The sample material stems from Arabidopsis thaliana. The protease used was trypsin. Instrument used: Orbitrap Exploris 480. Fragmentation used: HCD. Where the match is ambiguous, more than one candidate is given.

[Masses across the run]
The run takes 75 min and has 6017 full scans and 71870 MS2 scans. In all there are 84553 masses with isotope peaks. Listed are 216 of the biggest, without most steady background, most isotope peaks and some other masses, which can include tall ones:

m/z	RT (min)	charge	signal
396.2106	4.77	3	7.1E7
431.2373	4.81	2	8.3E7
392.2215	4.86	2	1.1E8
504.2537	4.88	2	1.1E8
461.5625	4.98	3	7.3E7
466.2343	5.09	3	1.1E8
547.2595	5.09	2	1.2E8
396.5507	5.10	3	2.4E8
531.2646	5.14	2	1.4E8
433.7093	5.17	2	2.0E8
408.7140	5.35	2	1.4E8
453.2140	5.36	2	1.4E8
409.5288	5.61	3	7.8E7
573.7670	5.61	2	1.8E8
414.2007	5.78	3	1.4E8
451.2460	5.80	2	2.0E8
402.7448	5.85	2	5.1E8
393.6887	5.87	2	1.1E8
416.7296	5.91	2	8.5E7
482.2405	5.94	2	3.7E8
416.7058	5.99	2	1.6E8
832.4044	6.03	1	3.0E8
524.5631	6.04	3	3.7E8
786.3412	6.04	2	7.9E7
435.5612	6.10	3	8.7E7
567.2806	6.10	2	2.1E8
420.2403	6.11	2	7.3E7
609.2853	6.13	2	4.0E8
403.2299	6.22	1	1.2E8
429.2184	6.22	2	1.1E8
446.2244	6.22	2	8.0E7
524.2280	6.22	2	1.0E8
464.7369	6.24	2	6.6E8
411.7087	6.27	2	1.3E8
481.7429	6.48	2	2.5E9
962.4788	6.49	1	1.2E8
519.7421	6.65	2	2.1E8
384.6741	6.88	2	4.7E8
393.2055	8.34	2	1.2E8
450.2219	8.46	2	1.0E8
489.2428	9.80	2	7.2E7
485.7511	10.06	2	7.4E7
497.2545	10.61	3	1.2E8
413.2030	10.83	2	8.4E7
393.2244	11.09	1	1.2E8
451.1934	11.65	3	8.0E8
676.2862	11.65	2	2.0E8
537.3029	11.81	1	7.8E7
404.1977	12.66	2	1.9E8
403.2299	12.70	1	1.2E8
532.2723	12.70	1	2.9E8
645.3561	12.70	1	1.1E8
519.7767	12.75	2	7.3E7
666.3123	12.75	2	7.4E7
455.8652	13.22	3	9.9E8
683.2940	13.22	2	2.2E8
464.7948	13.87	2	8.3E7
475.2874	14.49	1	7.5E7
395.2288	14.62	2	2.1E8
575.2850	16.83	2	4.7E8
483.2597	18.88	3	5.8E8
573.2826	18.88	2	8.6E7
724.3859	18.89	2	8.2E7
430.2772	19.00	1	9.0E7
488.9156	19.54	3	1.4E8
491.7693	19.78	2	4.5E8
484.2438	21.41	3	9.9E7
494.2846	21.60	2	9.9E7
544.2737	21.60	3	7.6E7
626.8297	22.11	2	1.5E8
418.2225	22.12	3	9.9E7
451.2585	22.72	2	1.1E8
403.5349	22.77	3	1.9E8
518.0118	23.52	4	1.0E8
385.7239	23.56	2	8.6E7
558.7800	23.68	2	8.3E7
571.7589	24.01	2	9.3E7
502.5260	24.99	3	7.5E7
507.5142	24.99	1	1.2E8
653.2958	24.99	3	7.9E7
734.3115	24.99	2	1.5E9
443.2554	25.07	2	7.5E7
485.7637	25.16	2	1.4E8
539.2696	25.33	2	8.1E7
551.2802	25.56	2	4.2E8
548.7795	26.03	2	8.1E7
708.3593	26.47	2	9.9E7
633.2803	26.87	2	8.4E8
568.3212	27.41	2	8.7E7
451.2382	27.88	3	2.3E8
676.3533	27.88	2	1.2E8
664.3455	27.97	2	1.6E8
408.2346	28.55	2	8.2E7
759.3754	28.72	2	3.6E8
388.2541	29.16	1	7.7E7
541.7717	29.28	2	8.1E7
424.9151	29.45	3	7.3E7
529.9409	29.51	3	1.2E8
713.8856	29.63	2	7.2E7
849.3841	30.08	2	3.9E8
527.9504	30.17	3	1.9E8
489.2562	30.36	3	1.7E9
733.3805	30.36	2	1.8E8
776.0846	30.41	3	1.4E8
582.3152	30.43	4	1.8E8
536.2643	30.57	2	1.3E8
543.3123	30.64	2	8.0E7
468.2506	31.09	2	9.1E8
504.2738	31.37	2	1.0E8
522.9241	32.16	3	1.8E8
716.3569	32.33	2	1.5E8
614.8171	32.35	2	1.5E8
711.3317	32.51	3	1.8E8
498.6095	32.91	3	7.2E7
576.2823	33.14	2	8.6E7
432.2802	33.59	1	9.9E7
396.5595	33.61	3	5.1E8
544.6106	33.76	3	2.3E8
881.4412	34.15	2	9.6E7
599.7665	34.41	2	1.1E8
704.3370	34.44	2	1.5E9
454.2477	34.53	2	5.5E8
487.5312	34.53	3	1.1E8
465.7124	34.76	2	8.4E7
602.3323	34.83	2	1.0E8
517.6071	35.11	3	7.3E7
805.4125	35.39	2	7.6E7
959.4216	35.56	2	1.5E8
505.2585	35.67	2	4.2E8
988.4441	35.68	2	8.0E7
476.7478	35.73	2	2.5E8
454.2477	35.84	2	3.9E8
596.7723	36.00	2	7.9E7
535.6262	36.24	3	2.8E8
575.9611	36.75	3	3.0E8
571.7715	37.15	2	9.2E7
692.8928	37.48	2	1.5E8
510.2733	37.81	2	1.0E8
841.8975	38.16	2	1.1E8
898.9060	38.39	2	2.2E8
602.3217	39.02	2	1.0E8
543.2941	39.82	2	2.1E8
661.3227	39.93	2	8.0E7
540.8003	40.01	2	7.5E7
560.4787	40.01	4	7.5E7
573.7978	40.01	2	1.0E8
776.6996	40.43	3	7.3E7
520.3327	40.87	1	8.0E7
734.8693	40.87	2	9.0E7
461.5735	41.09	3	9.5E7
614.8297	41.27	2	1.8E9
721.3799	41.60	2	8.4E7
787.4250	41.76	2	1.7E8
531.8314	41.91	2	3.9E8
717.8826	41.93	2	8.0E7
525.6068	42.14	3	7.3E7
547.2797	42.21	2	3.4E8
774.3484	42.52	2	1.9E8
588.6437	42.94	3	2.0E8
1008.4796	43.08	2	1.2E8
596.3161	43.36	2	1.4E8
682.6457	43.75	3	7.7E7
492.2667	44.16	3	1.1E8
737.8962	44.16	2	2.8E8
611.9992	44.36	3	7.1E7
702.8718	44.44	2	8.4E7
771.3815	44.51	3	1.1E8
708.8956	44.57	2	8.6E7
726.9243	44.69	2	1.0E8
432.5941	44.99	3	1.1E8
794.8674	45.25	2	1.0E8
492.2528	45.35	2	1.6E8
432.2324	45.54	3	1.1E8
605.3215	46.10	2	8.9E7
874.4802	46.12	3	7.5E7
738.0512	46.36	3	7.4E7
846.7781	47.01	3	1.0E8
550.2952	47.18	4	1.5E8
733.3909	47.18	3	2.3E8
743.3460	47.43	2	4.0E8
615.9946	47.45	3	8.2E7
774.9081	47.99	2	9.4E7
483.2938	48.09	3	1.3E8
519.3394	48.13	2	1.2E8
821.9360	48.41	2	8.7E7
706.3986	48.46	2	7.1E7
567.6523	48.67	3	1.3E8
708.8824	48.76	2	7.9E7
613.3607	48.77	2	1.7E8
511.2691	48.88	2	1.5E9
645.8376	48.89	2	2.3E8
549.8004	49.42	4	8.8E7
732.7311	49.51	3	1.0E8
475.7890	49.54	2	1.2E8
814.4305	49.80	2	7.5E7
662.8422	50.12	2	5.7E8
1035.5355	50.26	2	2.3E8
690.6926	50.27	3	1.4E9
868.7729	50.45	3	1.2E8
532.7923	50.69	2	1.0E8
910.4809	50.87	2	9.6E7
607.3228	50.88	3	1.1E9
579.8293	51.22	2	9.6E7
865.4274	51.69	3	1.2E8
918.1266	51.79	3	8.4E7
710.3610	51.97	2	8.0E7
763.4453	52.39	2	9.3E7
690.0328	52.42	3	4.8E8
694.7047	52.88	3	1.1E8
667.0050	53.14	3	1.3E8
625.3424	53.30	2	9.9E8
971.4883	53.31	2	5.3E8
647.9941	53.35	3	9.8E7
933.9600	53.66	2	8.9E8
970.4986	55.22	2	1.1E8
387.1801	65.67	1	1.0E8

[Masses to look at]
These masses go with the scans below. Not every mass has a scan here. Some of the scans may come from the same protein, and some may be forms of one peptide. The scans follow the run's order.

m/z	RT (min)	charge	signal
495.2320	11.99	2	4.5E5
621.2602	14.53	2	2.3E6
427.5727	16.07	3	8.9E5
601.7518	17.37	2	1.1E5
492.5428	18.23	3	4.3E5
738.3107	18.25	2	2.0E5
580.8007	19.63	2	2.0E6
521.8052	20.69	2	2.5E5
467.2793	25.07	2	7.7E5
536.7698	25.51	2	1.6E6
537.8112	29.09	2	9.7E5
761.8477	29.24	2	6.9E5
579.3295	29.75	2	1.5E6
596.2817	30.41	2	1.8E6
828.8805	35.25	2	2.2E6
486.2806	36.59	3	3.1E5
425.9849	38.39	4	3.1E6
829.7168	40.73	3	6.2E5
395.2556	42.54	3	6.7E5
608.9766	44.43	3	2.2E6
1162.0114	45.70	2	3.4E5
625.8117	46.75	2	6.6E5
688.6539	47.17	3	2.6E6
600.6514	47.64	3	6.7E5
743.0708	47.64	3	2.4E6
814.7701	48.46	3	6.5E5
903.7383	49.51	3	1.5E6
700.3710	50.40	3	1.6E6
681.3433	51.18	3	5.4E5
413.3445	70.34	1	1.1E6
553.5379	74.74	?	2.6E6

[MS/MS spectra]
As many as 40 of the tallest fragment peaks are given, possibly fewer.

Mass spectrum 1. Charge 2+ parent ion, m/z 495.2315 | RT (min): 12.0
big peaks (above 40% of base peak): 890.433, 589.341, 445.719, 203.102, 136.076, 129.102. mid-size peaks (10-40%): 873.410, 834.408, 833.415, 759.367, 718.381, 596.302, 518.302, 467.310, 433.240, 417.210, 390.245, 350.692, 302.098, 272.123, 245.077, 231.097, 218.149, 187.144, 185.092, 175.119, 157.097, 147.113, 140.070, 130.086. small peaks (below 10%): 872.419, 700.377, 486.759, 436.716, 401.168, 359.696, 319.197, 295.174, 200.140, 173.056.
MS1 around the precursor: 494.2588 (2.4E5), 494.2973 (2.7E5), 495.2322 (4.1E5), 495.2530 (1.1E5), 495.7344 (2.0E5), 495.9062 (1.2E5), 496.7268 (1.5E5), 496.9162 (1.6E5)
Best hit: TEYYNTAK (confidence 99%)
From: Beta-galactosidase 2 (BGAL2, Q9LFA6) (or a close relative)
Explained peaks: y1-H2O+ = 129.102, y1-NH3+ = 130.086, immonium Y = 136.076, y1+ = 147.113, y2-H2O+ = 200.140, a2+ = 203.102, y2+ = 218.149, b2+ = 231.097, y3+ = 319.197, y4+ = 433.240, y5+ = 596.302, y6+ = 759.367

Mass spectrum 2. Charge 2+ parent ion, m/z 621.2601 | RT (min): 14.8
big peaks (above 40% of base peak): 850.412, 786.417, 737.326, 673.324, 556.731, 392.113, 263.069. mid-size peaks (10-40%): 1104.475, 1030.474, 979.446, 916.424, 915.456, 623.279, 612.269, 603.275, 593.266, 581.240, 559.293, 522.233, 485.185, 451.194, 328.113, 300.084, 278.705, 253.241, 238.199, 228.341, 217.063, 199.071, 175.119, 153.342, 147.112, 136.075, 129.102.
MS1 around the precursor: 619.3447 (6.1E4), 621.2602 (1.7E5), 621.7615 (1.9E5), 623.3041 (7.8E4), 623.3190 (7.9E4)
Best hit: M[Oxidation]DEINTAM[Oxidation]ER (confidence 99%)
From: Probable cinnamyl alcohol dehydrogenase 9 (CAD9, P42734)
Explained peaks: y1+ = 175.119, b2-CH4SO+ = 199.071, b2+ = 263.069, b3-CH4SO+ = 328.113, b3+ = 392.113, y3+ = 451.194, y4+ = 522.233, y5+ = 623.279, y6-CH4SO+ = 673.324, y6+ = 737.326, y7+ = 850.412, y8-CH4SO+ = 915.456, y8+ = 979.446, y9-CH4SO+ = 1030.474

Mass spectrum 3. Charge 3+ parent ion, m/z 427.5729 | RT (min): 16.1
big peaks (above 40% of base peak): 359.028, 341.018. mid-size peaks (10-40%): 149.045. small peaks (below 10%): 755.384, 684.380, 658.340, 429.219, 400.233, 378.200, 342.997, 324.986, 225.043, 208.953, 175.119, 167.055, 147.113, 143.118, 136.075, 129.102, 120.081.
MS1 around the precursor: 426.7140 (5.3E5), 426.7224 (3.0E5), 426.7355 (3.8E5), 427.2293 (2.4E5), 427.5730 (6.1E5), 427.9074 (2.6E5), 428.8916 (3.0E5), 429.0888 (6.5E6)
Best hit: M[Oxidation]PIAIHTEKPK (confidence 60%)
From: Uncharacterized protein (At4g33110, A0A654FV30), if the peptide is right
Explained peaks: y1-H2O+ = 129.102, y1+ = 147.113, b4+ = 429.219

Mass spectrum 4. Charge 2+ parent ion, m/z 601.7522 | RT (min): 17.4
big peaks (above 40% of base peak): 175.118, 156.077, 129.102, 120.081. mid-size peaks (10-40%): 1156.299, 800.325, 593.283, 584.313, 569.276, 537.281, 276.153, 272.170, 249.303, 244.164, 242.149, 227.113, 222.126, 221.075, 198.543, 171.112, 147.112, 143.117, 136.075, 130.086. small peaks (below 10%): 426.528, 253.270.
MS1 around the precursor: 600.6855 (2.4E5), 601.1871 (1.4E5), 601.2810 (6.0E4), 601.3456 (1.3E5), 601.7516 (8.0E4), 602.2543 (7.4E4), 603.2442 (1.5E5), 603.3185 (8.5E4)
Best hit: no confident match

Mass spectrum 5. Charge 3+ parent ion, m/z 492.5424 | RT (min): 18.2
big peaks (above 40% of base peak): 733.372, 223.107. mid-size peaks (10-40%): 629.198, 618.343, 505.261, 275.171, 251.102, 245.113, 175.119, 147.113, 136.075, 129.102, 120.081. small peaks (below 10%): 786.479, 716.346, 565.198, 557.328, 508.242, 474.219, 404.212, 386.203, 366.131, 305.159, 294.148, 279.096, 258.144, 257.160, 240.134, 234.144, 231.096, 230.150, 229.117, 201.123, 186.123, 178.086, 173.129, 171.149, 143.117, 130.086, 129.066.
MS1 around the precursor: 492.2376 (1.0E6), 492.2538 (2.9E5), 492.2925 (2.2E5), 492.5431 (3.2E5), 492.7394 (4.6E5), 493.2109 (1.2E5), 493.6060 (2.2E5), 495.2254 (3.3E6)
Best hit: HM[Oxidation]NDDPELVDM[Oxidation]K (confidence 90%)
From: Glycerol-3-phosphate acyltransferase, chloroplastic (ATS1, Q43307)
Explained peaks: y1-H2O+ = 129.102, y1-NH3+ = 130.086, y1+ = 147.113, y2-CH4SO+ = 230.150, y2+ = 294.148, y4+ = 508.242, y5-CH4SO+ = 557.328, b5-CH4SO+ = 565.198, b5+ = 629.198

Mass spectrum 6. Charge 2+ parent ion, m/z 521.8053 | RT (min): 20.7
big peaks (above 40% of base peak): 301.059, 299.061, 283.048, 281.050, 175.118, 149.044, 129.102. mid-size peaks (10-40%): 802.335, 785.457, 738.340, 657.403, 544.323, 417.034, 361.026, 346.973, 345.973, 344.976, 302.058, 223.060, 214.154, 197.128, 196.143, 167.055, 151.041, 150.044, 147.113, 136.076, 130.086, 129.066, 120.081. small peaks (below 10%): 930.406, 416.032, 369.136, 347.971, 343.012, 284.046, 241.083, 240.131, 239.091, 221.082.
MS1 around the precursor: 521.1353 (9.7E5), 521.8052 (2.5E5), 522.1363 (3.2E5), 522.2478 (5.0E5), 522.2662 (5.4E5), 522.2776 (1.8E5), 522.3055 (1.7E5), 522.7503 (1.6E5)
Best hit: KEFIAGLHK (confidence 90%)
From: CBBY-like protein (CBBY, Q94K71)
Explained peaks: immonium F = 120.081, y1-H2O+ = 129.102, y1-NH3+ = 130.086, y1+ = 147.113, b2-H2O+ = 240.131, y7+ = 785.457

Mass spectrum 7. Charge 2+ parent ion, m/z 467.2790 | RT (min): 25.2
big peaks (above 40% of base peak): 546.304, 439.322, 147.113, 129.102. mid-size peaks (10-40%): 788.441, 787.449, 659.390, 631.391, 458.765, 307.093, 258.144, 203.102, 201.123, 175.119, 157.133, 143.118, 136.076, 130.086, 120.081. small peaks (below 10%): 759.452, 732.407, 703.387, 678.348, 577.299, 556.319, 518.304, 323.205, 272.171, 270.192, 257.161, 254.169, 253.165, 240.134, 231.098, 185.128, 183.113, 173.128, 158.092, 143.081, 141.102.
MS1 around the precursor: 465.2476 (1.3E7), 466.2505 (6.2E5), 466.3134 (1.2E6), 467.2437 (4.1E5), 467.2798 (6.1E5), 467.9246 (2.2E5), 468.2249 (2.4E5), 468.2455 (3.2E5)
Best hit: RFLEIQK (confidence 60%); else RFLELQK (confidence 35%)
I/L variants: identical fragment masses.
From: Large ribosomal subunit protein uL1c (RPL1, Q9LY66) (or a close relative)
Explained peaks, assuming the first: immonium F = 120.081, y1-H2O+ = 129.102, y1-NH3+ = 130.086, y1+ = 147.113, y2-H2O+ = 257.161, y2-NH3+ = 258.144, prec-NH3++ = 458.765, b4+ = 546.304, a5+ = 631.391, b5+ = 659.390, y6-H2O+ = 759.452, b6+ = 787.449

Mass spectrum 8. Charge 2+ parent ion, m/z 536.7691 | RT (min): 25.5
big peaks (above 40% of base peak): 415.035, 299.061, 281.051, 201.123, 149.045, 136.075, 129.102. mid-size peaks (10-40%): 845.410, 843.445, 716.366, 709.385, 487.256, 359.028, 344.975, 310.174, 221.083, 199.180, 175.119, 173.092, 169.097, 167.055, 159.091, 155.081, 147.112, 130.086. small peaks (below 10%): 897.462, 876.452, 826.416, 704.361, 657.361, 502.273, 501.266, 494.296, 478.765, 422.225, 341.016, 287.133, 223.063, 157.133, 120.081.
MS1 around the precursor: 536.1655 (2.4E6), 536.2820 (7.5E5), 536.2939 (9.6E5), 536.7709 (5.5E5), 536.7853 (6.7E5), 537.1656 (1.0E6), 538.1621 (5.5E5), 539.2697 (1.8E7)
Best hit: EAYSQALYK (confidence 99%)
From: Glycerol-3-phosphate acyltransferase, chloroplastic (ATS1, Q43307)
Explained peaks: y1-H2O+ = 129.102, y1-NH3+ = 130.086, immonium Y = 136.075, y1+ = 147.112, a2+ = 173.092, internal SQA = 287.133, y2+ = 310.174, y4+ = 494.296, y6+ = 709.385

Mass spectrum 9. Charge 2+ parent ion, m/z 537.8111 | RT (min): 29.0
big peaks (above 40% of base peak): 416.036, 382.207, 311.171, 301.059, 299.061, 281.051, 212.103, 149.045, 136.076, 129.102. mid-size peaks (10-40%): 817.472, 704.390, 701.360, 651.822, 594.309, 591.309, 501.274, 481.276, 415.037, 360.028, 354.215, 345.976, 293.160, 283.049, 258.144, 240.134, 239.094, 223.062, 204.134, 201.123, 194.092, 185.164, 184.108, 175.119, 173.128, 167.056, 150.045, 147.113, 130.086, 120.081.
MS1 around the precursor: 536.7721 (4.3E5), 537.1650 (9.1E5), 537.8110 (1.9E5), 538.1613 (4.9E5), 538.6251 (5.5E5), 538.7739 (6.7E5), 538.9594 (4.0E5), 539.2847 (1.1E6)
Best hit: GSILITTANGK (confidence 90%)
From: Enoyl-CoA delta isomerase 2, peroxisomal (ECI2, O23299)
Explained peaks: y1-H2O+ = 129.102, y1-NH3+ = 130.086, y1+ = 147.113, y2+ = 204.134, b3-H2O+ = 240.134, b3+ = 258.144, y6+ = 591.309, y7+ = 704.390, y8+ = 817.472

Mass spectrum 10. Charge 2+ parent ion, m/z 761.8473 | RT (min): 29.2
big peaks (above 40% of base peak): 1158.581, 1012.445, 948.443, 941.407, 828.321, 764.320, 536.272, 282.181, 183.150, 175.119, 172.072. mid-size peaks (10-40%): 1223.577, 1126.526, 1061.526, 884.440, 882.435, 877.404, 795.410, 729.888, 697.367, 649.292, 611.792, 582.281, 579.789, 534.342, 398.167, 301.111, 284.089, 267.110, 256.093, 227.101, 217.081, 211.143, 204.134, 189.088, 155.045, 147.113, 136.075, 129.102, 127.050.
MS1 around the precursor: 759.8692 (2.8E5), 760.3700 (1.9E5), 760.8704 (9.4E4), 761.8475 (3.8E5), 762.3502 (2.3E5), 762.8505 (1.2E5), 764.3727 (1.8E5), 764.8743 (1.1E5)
Best hit: GNEPLALDM[Oxidation]NTM[Oxidation]GK (confidence 99%)
From: Beta-galactosidase 2 (BGAL2, Q9LFA6) (or a close relative)
Explained peaks: y1-H2O+ = 129.102, y1+ = 147.113, b2-NH3+ = 155.045, b2+ = 172.072, y2+ = 204.134, internal PLA = 282.181, b3-NH3+ = 284.089, b3+ = 301.111, b4+ = 398.167, b6+ = 582.281, y11++ = 611.792, y6-CH4SO+ = 649.292, y7-CH4SO+ = 764.320, y7+ = 828.321, y8-CH4SO+ = 877.404, y8+ = 941.407, y9-CH4SO+ = 948.443, y9+ = 1012.445, y10-CH4SO+ = 1061.526, y11-CH4SO+ = 1158.581

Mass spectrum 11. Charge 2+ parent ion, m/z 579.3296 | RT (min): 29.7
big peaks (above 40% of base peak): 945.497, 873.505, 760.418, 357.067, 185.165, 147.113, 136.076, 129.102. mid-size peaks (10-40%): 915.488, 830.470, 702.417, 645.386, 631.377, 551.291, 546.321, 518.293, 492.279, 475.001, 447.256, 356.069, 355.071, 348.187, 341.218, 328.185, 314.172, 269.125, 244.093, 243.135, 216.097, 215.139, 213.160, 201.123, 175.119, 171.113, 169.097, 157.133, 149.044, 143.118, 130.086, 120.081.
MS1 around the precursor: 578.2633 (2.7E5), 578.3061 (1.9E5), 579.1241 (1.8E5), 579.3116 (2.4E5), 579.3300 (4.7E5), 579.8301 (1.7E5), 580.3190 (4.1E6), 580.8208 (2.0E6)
Best hit: LVDQALTNGVK (confidence 99%)
From: CBBY-like protein (CBBY, Q94K71)
Explained peaks: y1-H2O+ = 129.102, y1-NH3+ = 130.086, y1+ = 147.113, a2+ = 185.165, b2+ = 213.160, b3+ = 328.185, y5+ = 518.293, y6+ = 631.377, y7+ = 702.417, y8+ = 830.470, y9+ = 945.497
Likely co-fragmented peptide: ASQLDVVVSNK [z=2] - y3+ = 348.187, y4+ = 447.256, y5+ = 546.321, y7+ = 760.418, y8+ = 873.505

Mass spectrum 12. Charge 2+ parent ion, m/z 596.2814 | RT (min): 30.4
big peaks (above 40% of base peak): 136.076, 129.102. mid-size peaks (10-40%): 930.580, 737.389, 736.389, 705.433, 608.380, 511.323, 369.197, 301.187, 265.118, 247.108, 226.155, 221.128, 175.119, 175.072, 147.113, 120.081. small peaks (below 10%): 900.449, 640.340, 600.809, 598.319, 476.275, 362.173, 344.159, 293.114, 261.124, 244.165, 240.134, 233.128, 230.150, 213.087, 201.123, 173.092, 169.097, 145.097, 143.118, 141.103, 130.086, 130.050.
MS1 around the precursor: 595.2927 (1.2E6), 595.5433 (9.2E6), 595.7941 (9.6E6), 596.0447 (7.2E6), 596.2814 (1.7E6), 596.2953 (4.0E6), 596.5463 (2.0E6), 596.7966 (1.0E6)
Best hit: EYYPYTVEK (confidence 99%)
From: Outer envelope pore protein 16-3, chloroplastic/mitochondrial (OEP163, O48528)
Explained peaks: y1-H2O+ = 129.102, y1-NH3+ = 130.086, immonium Y = 136.076, y1+ = 147.113, a2+ = 265.118, b2+ = 293.114, internal PYT-H2O = 344.159, internal PYT = 362.173, y4+ = 476.275, y6+ = 736.389

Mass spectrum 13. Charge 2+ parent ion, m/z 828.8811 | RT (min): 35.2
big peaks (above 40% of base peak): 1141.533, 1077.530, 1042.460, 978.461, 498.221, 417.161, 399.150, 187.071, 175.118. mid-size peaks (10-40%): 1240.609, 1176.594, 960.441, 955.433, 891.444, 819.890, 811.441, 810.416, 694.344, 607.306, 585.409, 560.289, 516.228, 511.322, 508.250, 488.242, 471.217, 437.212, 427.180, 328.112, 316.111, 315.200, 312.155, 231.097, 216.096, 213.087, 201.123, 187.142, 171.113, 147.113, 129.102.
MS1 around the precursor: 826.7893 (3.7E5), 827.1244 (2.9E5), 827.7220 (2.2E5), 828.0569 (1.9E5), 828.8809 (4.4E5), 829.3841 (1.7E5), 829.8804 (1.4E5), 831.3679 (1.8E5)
Best hit: ADETVVSNM[Oxidation]SVAFDR (confidence 99%)
From: Glycerol-3-phosphate acyltransferase, chloroplastic (ATS1, Q43307)
Explained peaks: internal VA = 171.113, y1+ = 175.118, b2+ = 187.071, internal TV = 201.123, internal ET-H2O = 213.087, internal ET = 231.097, b3+ = 316.111, b4-H2O+ = 399.150, b4+ = 417.161, y3+ = 437.212, b5-H2O+ = 498.221, y4+ = 508.250, b5+ = 516.228, y6+ = 694.344, y8+ = 955.433, y9-CH4SO+ = 978.461, y9+ = 1042.460, y10-CH4SO+ = 1077.530, y10+ = 1141.533, y11-CH4SO+ = 1176.594, y11+ = 1240.609

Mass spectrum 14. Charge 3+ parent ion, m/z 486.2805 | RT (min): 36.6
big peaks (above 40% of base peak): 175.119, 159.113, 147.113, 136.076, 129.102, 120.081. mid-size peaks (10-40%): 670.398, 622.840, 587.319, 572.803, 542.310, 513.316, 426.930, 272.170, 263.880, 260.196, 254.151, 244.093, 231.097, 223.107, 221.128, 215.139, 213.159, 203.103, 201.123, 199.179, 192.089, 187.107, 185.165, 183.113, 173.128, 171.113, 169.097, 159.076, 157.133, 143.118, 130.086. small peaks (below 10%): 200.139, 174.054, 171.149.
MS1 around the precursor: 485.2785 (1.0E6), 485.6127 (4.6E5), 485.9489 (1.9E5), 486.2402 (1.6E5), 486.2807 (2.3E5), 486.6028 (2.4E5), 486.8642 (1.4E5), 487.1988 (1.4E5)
Best hit: VIAFQDIKPAAQR (confidence 90%)
From: Bifunctional adenosine 5'-phosphosulfate phosphorylase/adenylylsulfatase HINT4 (HINT4, Q84VV6)
Explained peaks: immonium F = 120.081, y1+ = 175.119, a2+ = 185.165, b2+ = 213.159, y5+ = 542.310, y10++ = 587.319, y11++ = 622.840, y6+ = 670.398

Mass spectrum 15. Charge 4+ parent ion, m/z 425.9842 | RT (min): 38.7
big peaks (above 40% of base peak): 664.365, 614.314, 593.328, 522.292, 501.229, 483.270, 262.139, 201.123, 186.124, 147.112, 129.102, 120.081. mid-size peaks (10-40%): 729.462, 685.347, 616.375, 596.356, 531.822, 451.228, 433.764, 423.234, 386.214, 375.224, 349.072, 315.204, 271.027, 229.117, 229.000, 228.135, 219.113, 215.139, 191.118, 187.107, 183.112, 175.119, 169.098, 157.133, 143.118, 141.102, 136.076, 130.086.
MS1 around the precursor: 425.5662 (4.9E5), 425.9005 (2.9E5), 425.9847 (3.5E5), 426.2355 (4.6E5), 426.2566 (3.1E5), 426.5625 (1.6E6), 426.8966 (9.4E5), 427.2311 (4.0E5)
Best hit: unassigned

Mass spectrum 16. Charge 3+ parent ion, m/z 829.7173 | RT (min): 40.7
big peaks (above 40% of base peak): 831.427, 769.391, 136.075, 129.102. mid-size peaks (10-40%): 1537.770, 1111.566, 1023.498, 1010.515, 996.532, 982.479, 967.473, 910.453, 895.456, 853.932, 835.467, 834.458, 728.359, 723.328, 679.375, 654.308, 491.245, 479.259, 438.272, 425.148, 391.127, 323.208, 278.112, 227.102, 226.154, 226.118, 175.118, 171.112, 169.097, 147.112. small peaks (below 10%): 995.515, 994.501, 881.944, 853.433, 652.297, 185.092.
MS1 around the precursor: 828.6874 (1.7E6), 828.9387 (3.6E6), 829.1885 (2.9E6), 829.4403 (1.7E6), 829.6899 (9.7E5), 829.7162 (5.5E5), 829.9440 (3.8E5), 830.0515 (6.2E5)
Best hit: YNM[Oxidation]ENGGPAPESITDKIYENTK (confidence 99%)
From: Probable phosphoglucomutase, cytoplasmic 1 (At1g23190, O49299) (or a close relative)
Explained peaks: y1-H2O+ = 129.102, immonium Y = 136.075, y1+ = 147.112, internal GPA = 226.118, b2+ = 278.112, internal NM[Oxidation]E = 391.127, b3+ = 425.148, y4+ = 491.245, y5+ = 654.308, y13++ = 769.391, y15++ = 853.433, y15++ isotope = 853.932, y16++ = 881.944, y17++ = 910.453, y18++ = 967.473, y8+ = 1010.515, y9+ = 1111.566, y13+ = 1537.770

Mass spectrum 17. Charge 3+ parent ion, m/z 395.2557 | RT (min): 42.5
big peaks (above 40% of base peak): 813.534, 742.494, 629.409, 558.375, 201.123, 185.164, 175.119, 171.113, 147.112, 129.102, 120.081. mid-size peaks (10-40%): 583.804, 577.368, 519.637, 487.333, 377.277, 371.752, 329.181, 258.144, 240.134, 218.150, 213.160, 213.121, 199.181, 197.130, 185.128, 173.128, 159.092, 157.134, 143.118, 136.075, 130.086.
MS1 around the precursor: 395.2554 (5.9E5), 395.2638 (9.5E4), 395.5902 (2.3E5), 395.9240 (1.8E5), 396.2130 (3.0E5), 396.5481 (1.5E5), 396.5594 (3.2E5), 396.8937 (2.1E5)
Best hit: LGSLAIAAALKR (confidence 99%)
From: Acetyl-CoA acetyltransferase 2 (ACCT2, Q8S4Y1)
Explained peaks: a2+ = 143.118, internal LA-CO = 157.134, b2+ = 171.113, internal SL-CO = 173.128, y1+ = 175.119, internal LA = 185.128, internal SL = 201.123, b3-H2O+ = 240.134, b3+ = 258.144, internal GSLA = 329.181, y7++ = 371.752, y4+ = 487.333, y5+ = 558.375, y6+ = 629.409, y7+ = 742.494, y8+ = 813.534

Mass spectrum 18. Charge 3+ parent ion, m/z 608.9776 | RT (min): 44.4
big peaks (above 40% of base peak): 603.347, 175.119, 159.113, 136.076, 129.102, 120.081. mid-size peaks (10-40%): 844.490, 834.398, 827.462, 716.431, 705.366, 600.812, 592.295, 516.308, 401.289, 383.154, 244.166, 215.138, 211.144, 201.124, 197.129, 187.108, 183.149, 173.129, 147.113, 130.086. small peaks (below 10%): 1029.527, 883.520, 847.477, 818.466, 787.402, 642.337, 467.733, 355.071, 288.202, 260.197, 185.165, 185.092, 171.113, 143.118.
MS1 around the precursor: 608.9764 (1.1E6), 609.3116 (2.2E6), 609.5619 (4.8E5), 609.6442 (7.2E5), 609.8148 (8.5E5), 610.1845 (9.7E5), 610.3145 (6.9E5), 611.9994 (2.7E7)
Best hit: SGYKPTAEM[Oxidation]QLSDLLR (confidence 99%)
From: Uncharacterized protein (At4g33110, A0A654FV30)
Explained peaks: immonium Y = 136.076, y1+ = 175.119, y2+ = 288.202, y3+ = 401.289, y4+ = 516.308, y5+ = 603.347, b7+ = 705.366, y6+ = 716.431, y7-NH3+ = 827.462, b8+ = 834.398, y7+ = 844.490

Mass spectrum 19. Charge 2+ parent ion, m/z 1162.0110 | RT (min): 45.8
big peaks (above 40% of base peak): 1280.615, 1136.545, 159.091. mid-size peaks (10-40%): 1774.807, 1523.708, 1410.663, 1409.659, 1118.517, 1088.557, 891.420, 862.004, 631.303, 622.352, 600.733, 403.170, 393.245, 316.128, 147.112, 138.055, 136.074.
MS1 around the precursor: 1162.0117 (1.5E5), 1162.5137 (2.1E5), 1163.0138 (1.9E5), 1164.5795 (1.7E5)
Best hit: FSWESYNEGSPSSNEAGTFVK (confidence 90%)
From: Beta-galactosidase 2 (BGAL2, Q9LFA6)
Explained peaks: immonium Y = 136.074, y1+ = 147.112, immonium W = 159.091, internal WE = 316.128, y3+ = 393.245, b3-H2O+ = 403.170, y6+ = 622.352, y11+ = 1136.545, y13+ = 1280.615, y14+ = 1409.659, y14+ isotope = 1410.663, y15+ = 1523.708

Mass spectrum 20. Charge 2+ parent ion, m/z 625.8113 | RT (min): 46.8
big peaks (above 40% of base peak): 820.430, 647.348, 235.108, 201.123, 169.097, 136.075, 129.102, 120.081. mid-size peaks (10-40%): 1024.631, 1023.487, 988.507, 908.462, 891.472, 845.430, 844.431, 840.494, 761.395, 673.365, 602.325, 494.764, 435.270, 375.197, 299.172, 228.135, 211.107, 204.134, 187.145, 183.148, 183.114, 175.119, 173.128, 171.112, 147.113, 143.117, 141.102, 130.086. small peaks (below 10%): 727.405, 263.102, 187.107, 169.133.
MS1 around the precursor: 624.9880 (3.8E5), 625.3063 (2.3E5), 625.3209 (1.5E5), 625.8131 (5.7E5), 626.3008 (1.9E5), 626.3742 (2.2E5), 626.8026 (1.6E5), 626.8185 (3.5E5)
Best hit: DFPAFANLGNGK (confidence 99%)
From: Subtilisin-like protease SBT1.8 (SBT1.8, Q9ZUF6)
Explained peaks: immonium F = 120.081, y1-H2O+ = 129.102, y1-NH3+ = 130.086, internal PA-CO = 141.102, internal LG-CO = 143.117, y1+ = 147.113, internal PA = 169.097, internal LG = 171.112, y2-NH3+ = 187.107, y2+ = 204.134, internal NL = 228.135, a2+ = 235.108, b2+ = 263.102, internal ANL = 299.172, y4+ = 375.197, y10++ = 494.764, y6+ = 602.325, y7+ = 673.365, y8+ = 820.430, y9+ = 891.472

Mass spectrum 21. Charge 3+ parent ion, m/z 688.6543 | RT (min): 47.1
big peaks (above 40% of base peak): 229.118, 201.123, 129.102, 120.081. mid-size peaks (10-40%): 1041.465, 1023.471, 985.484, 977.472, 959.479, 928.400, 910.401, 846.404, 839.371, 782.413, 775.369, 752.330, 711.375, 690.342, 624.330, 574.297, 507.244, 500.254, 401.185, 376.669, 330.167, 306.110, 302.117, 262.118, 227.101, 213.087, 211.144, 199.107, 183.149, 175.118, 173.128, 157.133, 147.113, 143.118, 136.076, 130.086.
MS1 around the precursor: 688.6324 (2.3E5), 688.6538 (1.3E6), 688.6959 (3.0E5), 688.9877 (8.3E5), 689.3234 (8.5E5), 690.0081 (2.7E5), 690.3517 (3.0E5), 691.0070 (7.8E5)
Best hit: GGFM[Oxidation]EFDKLIASPDM[Dioxidation]MVK (confidence 25%); else GGFM[Oxidation]EFDKLIASPDMM[Dioxidation]VK (confidence 10%)
The fragments leave the site open.
From: Large ribosomal subunit protein uL1c (RPL1, Q9LY66), if the peptide is right
Explained peaks, assuming the first: immonium F = 120.081, y1-H2O+ = 129.102, y1-NH3+ = 130.086, y1+ = 147.113, b3+ = 262.118, y6++ = 376.669, y11-NH3++ = 624.330, y12++ = 690.342, y6+ = 752.330, y7+ = 839.371, y8+ = 910.401, b8+ = 928.400, b9-CH4SO+ = 977.472, y9+ = 1023.471, b9+ = 1041.465

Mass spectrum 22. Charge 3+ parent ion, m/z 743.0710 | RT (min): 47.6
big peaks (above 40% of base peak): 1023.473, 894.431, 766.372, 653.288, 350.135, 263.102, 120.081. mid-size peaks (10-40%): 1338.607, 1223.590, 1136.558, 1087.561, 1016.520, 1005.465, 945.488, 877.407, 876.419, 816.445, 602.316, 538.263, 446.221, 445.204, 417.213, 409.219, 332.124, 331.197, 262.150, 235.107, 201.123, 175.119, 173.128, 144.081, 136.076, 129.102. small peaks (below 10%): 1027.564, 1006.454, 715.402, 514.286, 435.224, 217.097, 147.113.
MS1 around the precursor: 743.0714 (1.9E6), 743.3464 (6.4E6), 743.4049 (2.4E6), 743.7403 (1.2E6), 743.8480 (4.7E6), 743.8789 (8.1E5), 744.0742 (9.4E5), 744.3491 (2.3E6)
Best hit: KKPDPAIYNLAAETLGVDPSK (confidence 99%)
From: CBBY-like protein (CBBY, Q94K71)
Explained peaks: b2++ = 129.102, immonium Y = 136.076, y1+ = 147.113, y3+ = 331.197, y4+ = 446.221, b9++ = 514.286, y6+ = 602.316, y7+ = 715.402, y8+ = 816.445, y9+ = 945.488, y10+ = 1016.520, b9+ = 1027.564, y11+ = 1087.561
Likely co-fragmented peptide: FDSLEQLDEFSR [z=2] - y1+ = 175.119, y2+ = 262.150, b2+ = 263.102, b3+ = 350.135, y3+ = 409.219, y4+ = 538.263, y5+ = 653.288, y6+ = 766.372, y7+ = 894.431, y8+ = 1023.473, y9+ = 1136.558, y10+ = 1223.590

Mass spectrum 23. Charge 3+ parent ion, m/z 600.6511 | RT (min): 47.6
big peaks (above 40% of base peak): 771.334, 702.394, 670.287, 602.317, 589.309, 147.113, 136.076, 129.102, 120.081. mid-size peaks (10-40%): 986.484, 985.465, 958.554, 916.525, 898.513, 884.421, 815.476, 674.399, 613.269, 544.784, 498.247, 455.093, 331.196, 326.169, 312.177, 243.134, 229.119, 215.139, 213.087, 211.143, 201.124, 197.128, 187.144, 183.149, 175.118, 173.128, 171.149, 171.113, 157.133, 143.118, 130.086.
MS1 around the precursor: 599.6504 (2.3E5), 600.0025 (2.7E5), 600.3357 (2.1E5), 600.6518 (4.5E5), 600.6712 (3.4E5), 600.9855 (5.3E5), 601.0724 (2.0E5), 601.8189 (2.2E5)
Best hit: RGDLFLLTLTGDGEHR (confidence 99%)
From: Enoyl-CoA delta isomerase 2, peroxisomal (ECI2, O23299)
Explained peaks: immonium F = 120.081, y1+ = 175.118, internal LT-CO = 187.144, internal LT-H2O = 197.128, internal DL-CO = 201.124, internal LT = 215.139, internal DL = 229.119, y2+ = 312.177, y4+ = 498.247, b5+ = 589.309, y5+ = 613.269, y6+ = 670.287, a6+ = 674.399, b6+ = 702.394, y7+ = 771.334, b7+ = 815.476, y8+ = 884.421, b8-H2O+ = 898.513, b8+ = 916.525, y9+ = 985.465

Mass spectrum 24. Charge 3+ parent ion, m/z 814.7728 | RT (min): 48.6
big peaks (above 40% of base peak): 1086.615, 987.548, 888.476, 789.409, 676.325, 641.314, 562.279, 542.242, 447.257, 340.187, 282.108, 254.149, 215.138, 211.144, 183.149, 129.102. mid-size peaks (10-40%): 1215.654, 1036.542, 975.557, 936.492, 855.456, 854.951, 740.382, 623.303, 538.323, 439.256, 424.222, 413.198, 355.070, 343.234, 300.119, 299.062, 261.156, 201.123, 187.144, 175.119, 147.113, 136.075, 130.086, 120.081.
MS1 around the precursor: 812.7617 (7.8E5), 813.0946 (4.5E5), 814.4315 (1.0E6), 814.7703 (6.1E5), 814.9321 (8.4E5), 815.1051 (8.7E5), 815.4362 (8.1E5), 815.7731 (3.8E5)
Best hit: LTGVSLYSGVGM[Oxidation]GTKPLELVYNK (confidence 90%)
From: Subtilisin-like protease SBT1.8 (SBT1.8, Q9ZUF6)
Explained peaks: y1-H2O+ = 129.102, y1-NH3+ = 130.086, immonium Y = 136.075, y1+ = 147.113, a2+ = 187.144, b2+ = 215.138, b3-H2O+ = 254.149, y2+ = 261.156, internal PLE = 340.187, y3+ = 424.222, y16++ = 854.951, y16++ isotope = 855.456, y17++ = 936.492, y8+ = 975.557, y19++ = 1036.542, y9-NH3+ = 1086.615

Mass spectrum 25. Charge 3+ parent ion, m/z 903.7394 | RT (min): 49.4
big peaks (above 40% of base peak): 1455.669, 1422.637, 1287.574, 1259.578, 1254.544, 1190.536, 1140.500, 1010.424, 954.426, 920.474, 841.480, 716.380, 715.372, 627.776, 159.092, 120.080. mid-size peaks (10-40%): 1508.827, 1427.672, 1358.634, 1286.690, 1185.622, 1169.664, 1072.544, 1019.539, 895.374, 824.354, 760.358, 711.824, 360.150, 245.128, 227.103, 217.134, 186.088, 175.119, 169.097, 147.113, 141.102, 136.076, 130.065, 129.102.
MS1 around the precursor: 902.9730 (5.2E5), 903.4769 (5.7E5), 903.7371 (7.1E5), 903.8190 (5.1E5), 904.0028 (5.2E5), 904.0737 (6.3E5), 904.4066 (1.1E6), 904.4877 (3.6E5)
Best hit: DRPNPSTGEWFPAPFDASSVDNM[Oxidation]R (confidence 90%)
From: Glycerol-3-phosphate acyltransferase, chloroplastic (ATS1, Q43307)
Explained peaks: immonium F = 120.080, internal PA-CO = 141.102, immonium W = 159.092, internal PA = 169.097, y1+ = 175.119, internal FP-CO = 217.134, internal FP = 245.128, y11++ = 627.776, y13++ = 711.824, y7-CH4SO+ = 760.358, y7+ = 824.354, b9+ = 954.426, y9+ = 1010.424, b10+ = 1140.500, y11+ = 1254.544, a11+ = 1259.578, b11+ = 1287.574, y13-CH4SO+ = 1358.634, y13+ = 1422.637, a13+ = 1427.672, b13+ = 1455.669

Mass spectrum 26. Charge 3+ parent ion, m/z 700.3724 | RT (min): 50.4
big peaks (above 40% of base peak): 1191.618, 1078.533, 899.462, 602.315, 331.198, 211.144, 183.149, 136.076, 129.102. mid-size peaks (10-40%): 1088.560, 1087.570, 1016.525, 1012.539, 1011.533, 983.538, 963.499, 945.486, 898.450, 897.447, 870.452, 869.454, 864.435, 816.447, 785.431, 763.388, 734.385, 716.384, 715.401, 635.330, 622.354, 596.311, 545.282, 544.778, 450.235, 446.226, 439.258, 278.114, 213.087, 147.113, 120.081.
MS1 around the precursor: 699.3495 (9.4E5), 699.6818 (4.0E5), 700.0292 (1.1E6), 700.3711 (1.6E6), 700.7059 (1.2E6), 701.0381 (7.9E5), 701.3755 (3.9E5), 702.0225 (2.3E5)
Against scan 22, this peptide measures about 128.10 Da lighter. The peaks in common include that scan's y3+, y4+, y6+, y7+, y8+, y9+, y10+ and y11+. Shifted by that mass, divided by the ion's charge: that scan's b9+ to 899.462 (b8+ here), b9++ to 450.235 (b8++ here).
Best hit: KPDPAIYNLAAETLGVDPSK (confidence 99%)
From: CBBY-like protein (CBBY, Q94K71)
Explained peaks: y1-H2O+ = 129.102, immonium Y = 136.076, y1+ = 147.113, internal PD = 213.087, internal YN = 278.114, y3+ = 331.198, y4+ = 446.226, b8++ = 450.235, y6+ = 602.315, b6+ = 622.354, y7+ = 715.401, b7+ = 785.431, y8+ = 816.447, b8+ = 899.462, y9+ = 945.486, b9+ = 1012.539, y10+ = 1016.525, y11+ = 1087.570

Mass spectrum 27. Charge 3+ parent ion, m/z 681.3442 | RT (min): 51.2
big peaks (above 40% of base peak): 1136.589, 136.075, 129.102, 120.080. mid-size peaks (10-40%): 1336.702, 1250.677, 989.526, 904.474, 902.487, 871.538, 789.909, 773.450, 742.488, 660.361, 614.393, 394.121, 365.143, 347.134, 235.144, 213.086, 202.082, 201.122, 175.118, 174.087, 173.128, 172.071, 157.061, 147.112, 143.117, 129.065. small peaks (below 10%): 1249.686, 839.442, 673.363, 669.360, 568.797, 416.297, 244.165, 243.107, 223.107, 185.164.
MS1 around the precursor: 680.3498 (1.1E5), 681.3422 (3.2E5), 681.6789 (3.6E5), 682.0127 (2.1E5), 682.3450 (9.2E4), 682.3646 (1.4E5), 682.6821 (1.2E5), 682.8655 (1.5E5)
Best hit: NSYVGNASIFSELEDKIR (confidence 99%)
From: Glycerol-3-phosphate acyltransferase, chloroplastic (ATS1, Q43307)
Explained peaks: immonium F = 120.080, immonium Y = 136.075, internal GN = 172.071, internal SI-CO = 173.128, a2+ = 174.087, y1+ = 175.118, internal SI = 201.122, b2+ = 202.082, internal GNA = 243.107, b3-H2O+ = 347.134, b3+ = 365.143, y3+ = 416.297, y9++ = 568.797, y5+ = 660.361, y6+ = 773.450, y14++ = 789.909, y15++ = 839.442, y7+ = 902.487, y8+ = 989.526, y9+ = 1136.589, y10+ = 1249.686, y11+ = 1336.702

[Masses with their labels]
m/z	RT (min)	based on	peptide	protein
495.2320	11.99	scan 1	TEYYNTAK	BGAL2 (or a close relative)
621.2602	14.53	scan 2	M[Oxidation]DEINTAM[Oxidation]ER	CAD9
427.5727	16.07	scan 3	M[Oxidation]PIAIHTEKPK (uncertain)	Uncharacterized protein (A0A654FV30), if the peptide is right
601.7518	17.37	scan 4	unknown	-
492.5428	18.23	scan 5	HM[Oxidation]NDDPELVDM[Oxidation]K	ATS1
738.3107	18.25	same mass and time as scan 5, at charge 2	HM[Oxidation]NDDPELVDM[Oxidation]K	ATS1
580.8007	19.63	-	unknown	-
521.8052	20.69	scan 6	KEFIAGLHK	CBBY
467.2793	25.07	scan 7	RFLEIQK (I or L uncertain)	RPL1 (or a close relative)
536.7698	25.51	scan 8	EAYSQALYK	ATS1
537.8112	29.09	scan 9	GSILITTANGK	ECI2
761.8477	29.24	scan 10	GNEPLALDM[Oxidation]NTM[Oxidation]GK	BGAL2 (or a close relative)
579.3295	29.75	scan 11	LVDQALTNGVK	CBBY
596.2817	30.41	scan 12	EYYPYTVEK	OEP163
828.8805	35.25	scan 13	ADETVVSNM[Oxidation]SVAFDR	ATS1
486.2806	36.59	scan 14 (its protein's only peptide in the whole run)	VIAFQDIKPAAQR	HINT4 (rests on one peptide)
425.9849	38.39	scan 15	unknown	-
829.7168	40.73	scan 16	YNM[Oxidation]ENGGPAPESITDKIYENTK	At1g23190 (or a close relative)
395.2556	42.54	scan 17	LGSLAIAAALKR	ACCT2
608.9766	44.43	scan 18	SGYKPTAEM[Oxidation]QLSDLLR	Uncharacterized protein (A0A654FV30)
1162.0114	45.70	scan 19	FSWESYNEGSPSSNEAGTFVK	BGAL2
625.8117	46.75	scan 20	DFPAFANLGNGK	SBT1.8
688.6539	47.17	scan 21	GGFM[Oxidation]EFDKLIASPDM[Dioxidation]MVK (only a guess)	RPL1, if the peptide is right
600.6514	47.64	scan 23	RGDLFLLTLTGDGEHR	ECI2
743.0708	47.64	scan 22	KKPDPAIYNLAAETLGVDPSK	CBBY
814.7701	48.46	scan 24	LTGVSLYSGVGM[Oxidation]GTKPLELVYNK	SBT1.8
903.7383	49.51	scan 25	DRPNPSTGEWFPAPFDASSVDNM[Oxidation]R	ATS1
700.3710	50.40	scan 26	KPDPAIYNLAAETLGVDPSK	CBBY
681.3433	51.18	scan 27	NSYVGNASIFSELEDKIR	ATS1
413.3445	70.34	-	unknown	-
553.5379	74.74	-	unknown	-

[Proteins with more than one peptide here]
- Scans 1, 10 and 19: 3 peptides of Beta-galactosidase 2 (BGAL2, Q9LFA6). These scans cover residues 409-416, 433-453 and 630-643 of its 727 residues. 2 of the peptides could also come from a close relative.
- Scans 5, 8, 13, 25 and 27: 5 peptides of Glycerol-3-phosphate acyltransferase, chloroplastic (ATS1, Q43307). These scans cover residues 147-161, 201-218, 284-295, 326-349 and 418-426 of its 459 residues.
- Scans 6, 11, 22 and 26: 4 peptides of CBBY-like protein (CBBY, Q94K71). These scans cover residues 151-159, 183-193 and 232-252 of its 319 residues.
- Scans 9 and 23: 2 peptides of Enoyl-CoA delta isomerase 2, peroxisomal (ECI2, O23299). These scans cover residues 7-22 and 45-55 of its 240 residues.
- Scans 20 and 24: 2 peptides of Subtilisin-like protease SBT1.8 (SBT1.8, Q9ZUF6). These scans cover residues 336-347 and 349-371 of its 754 residues.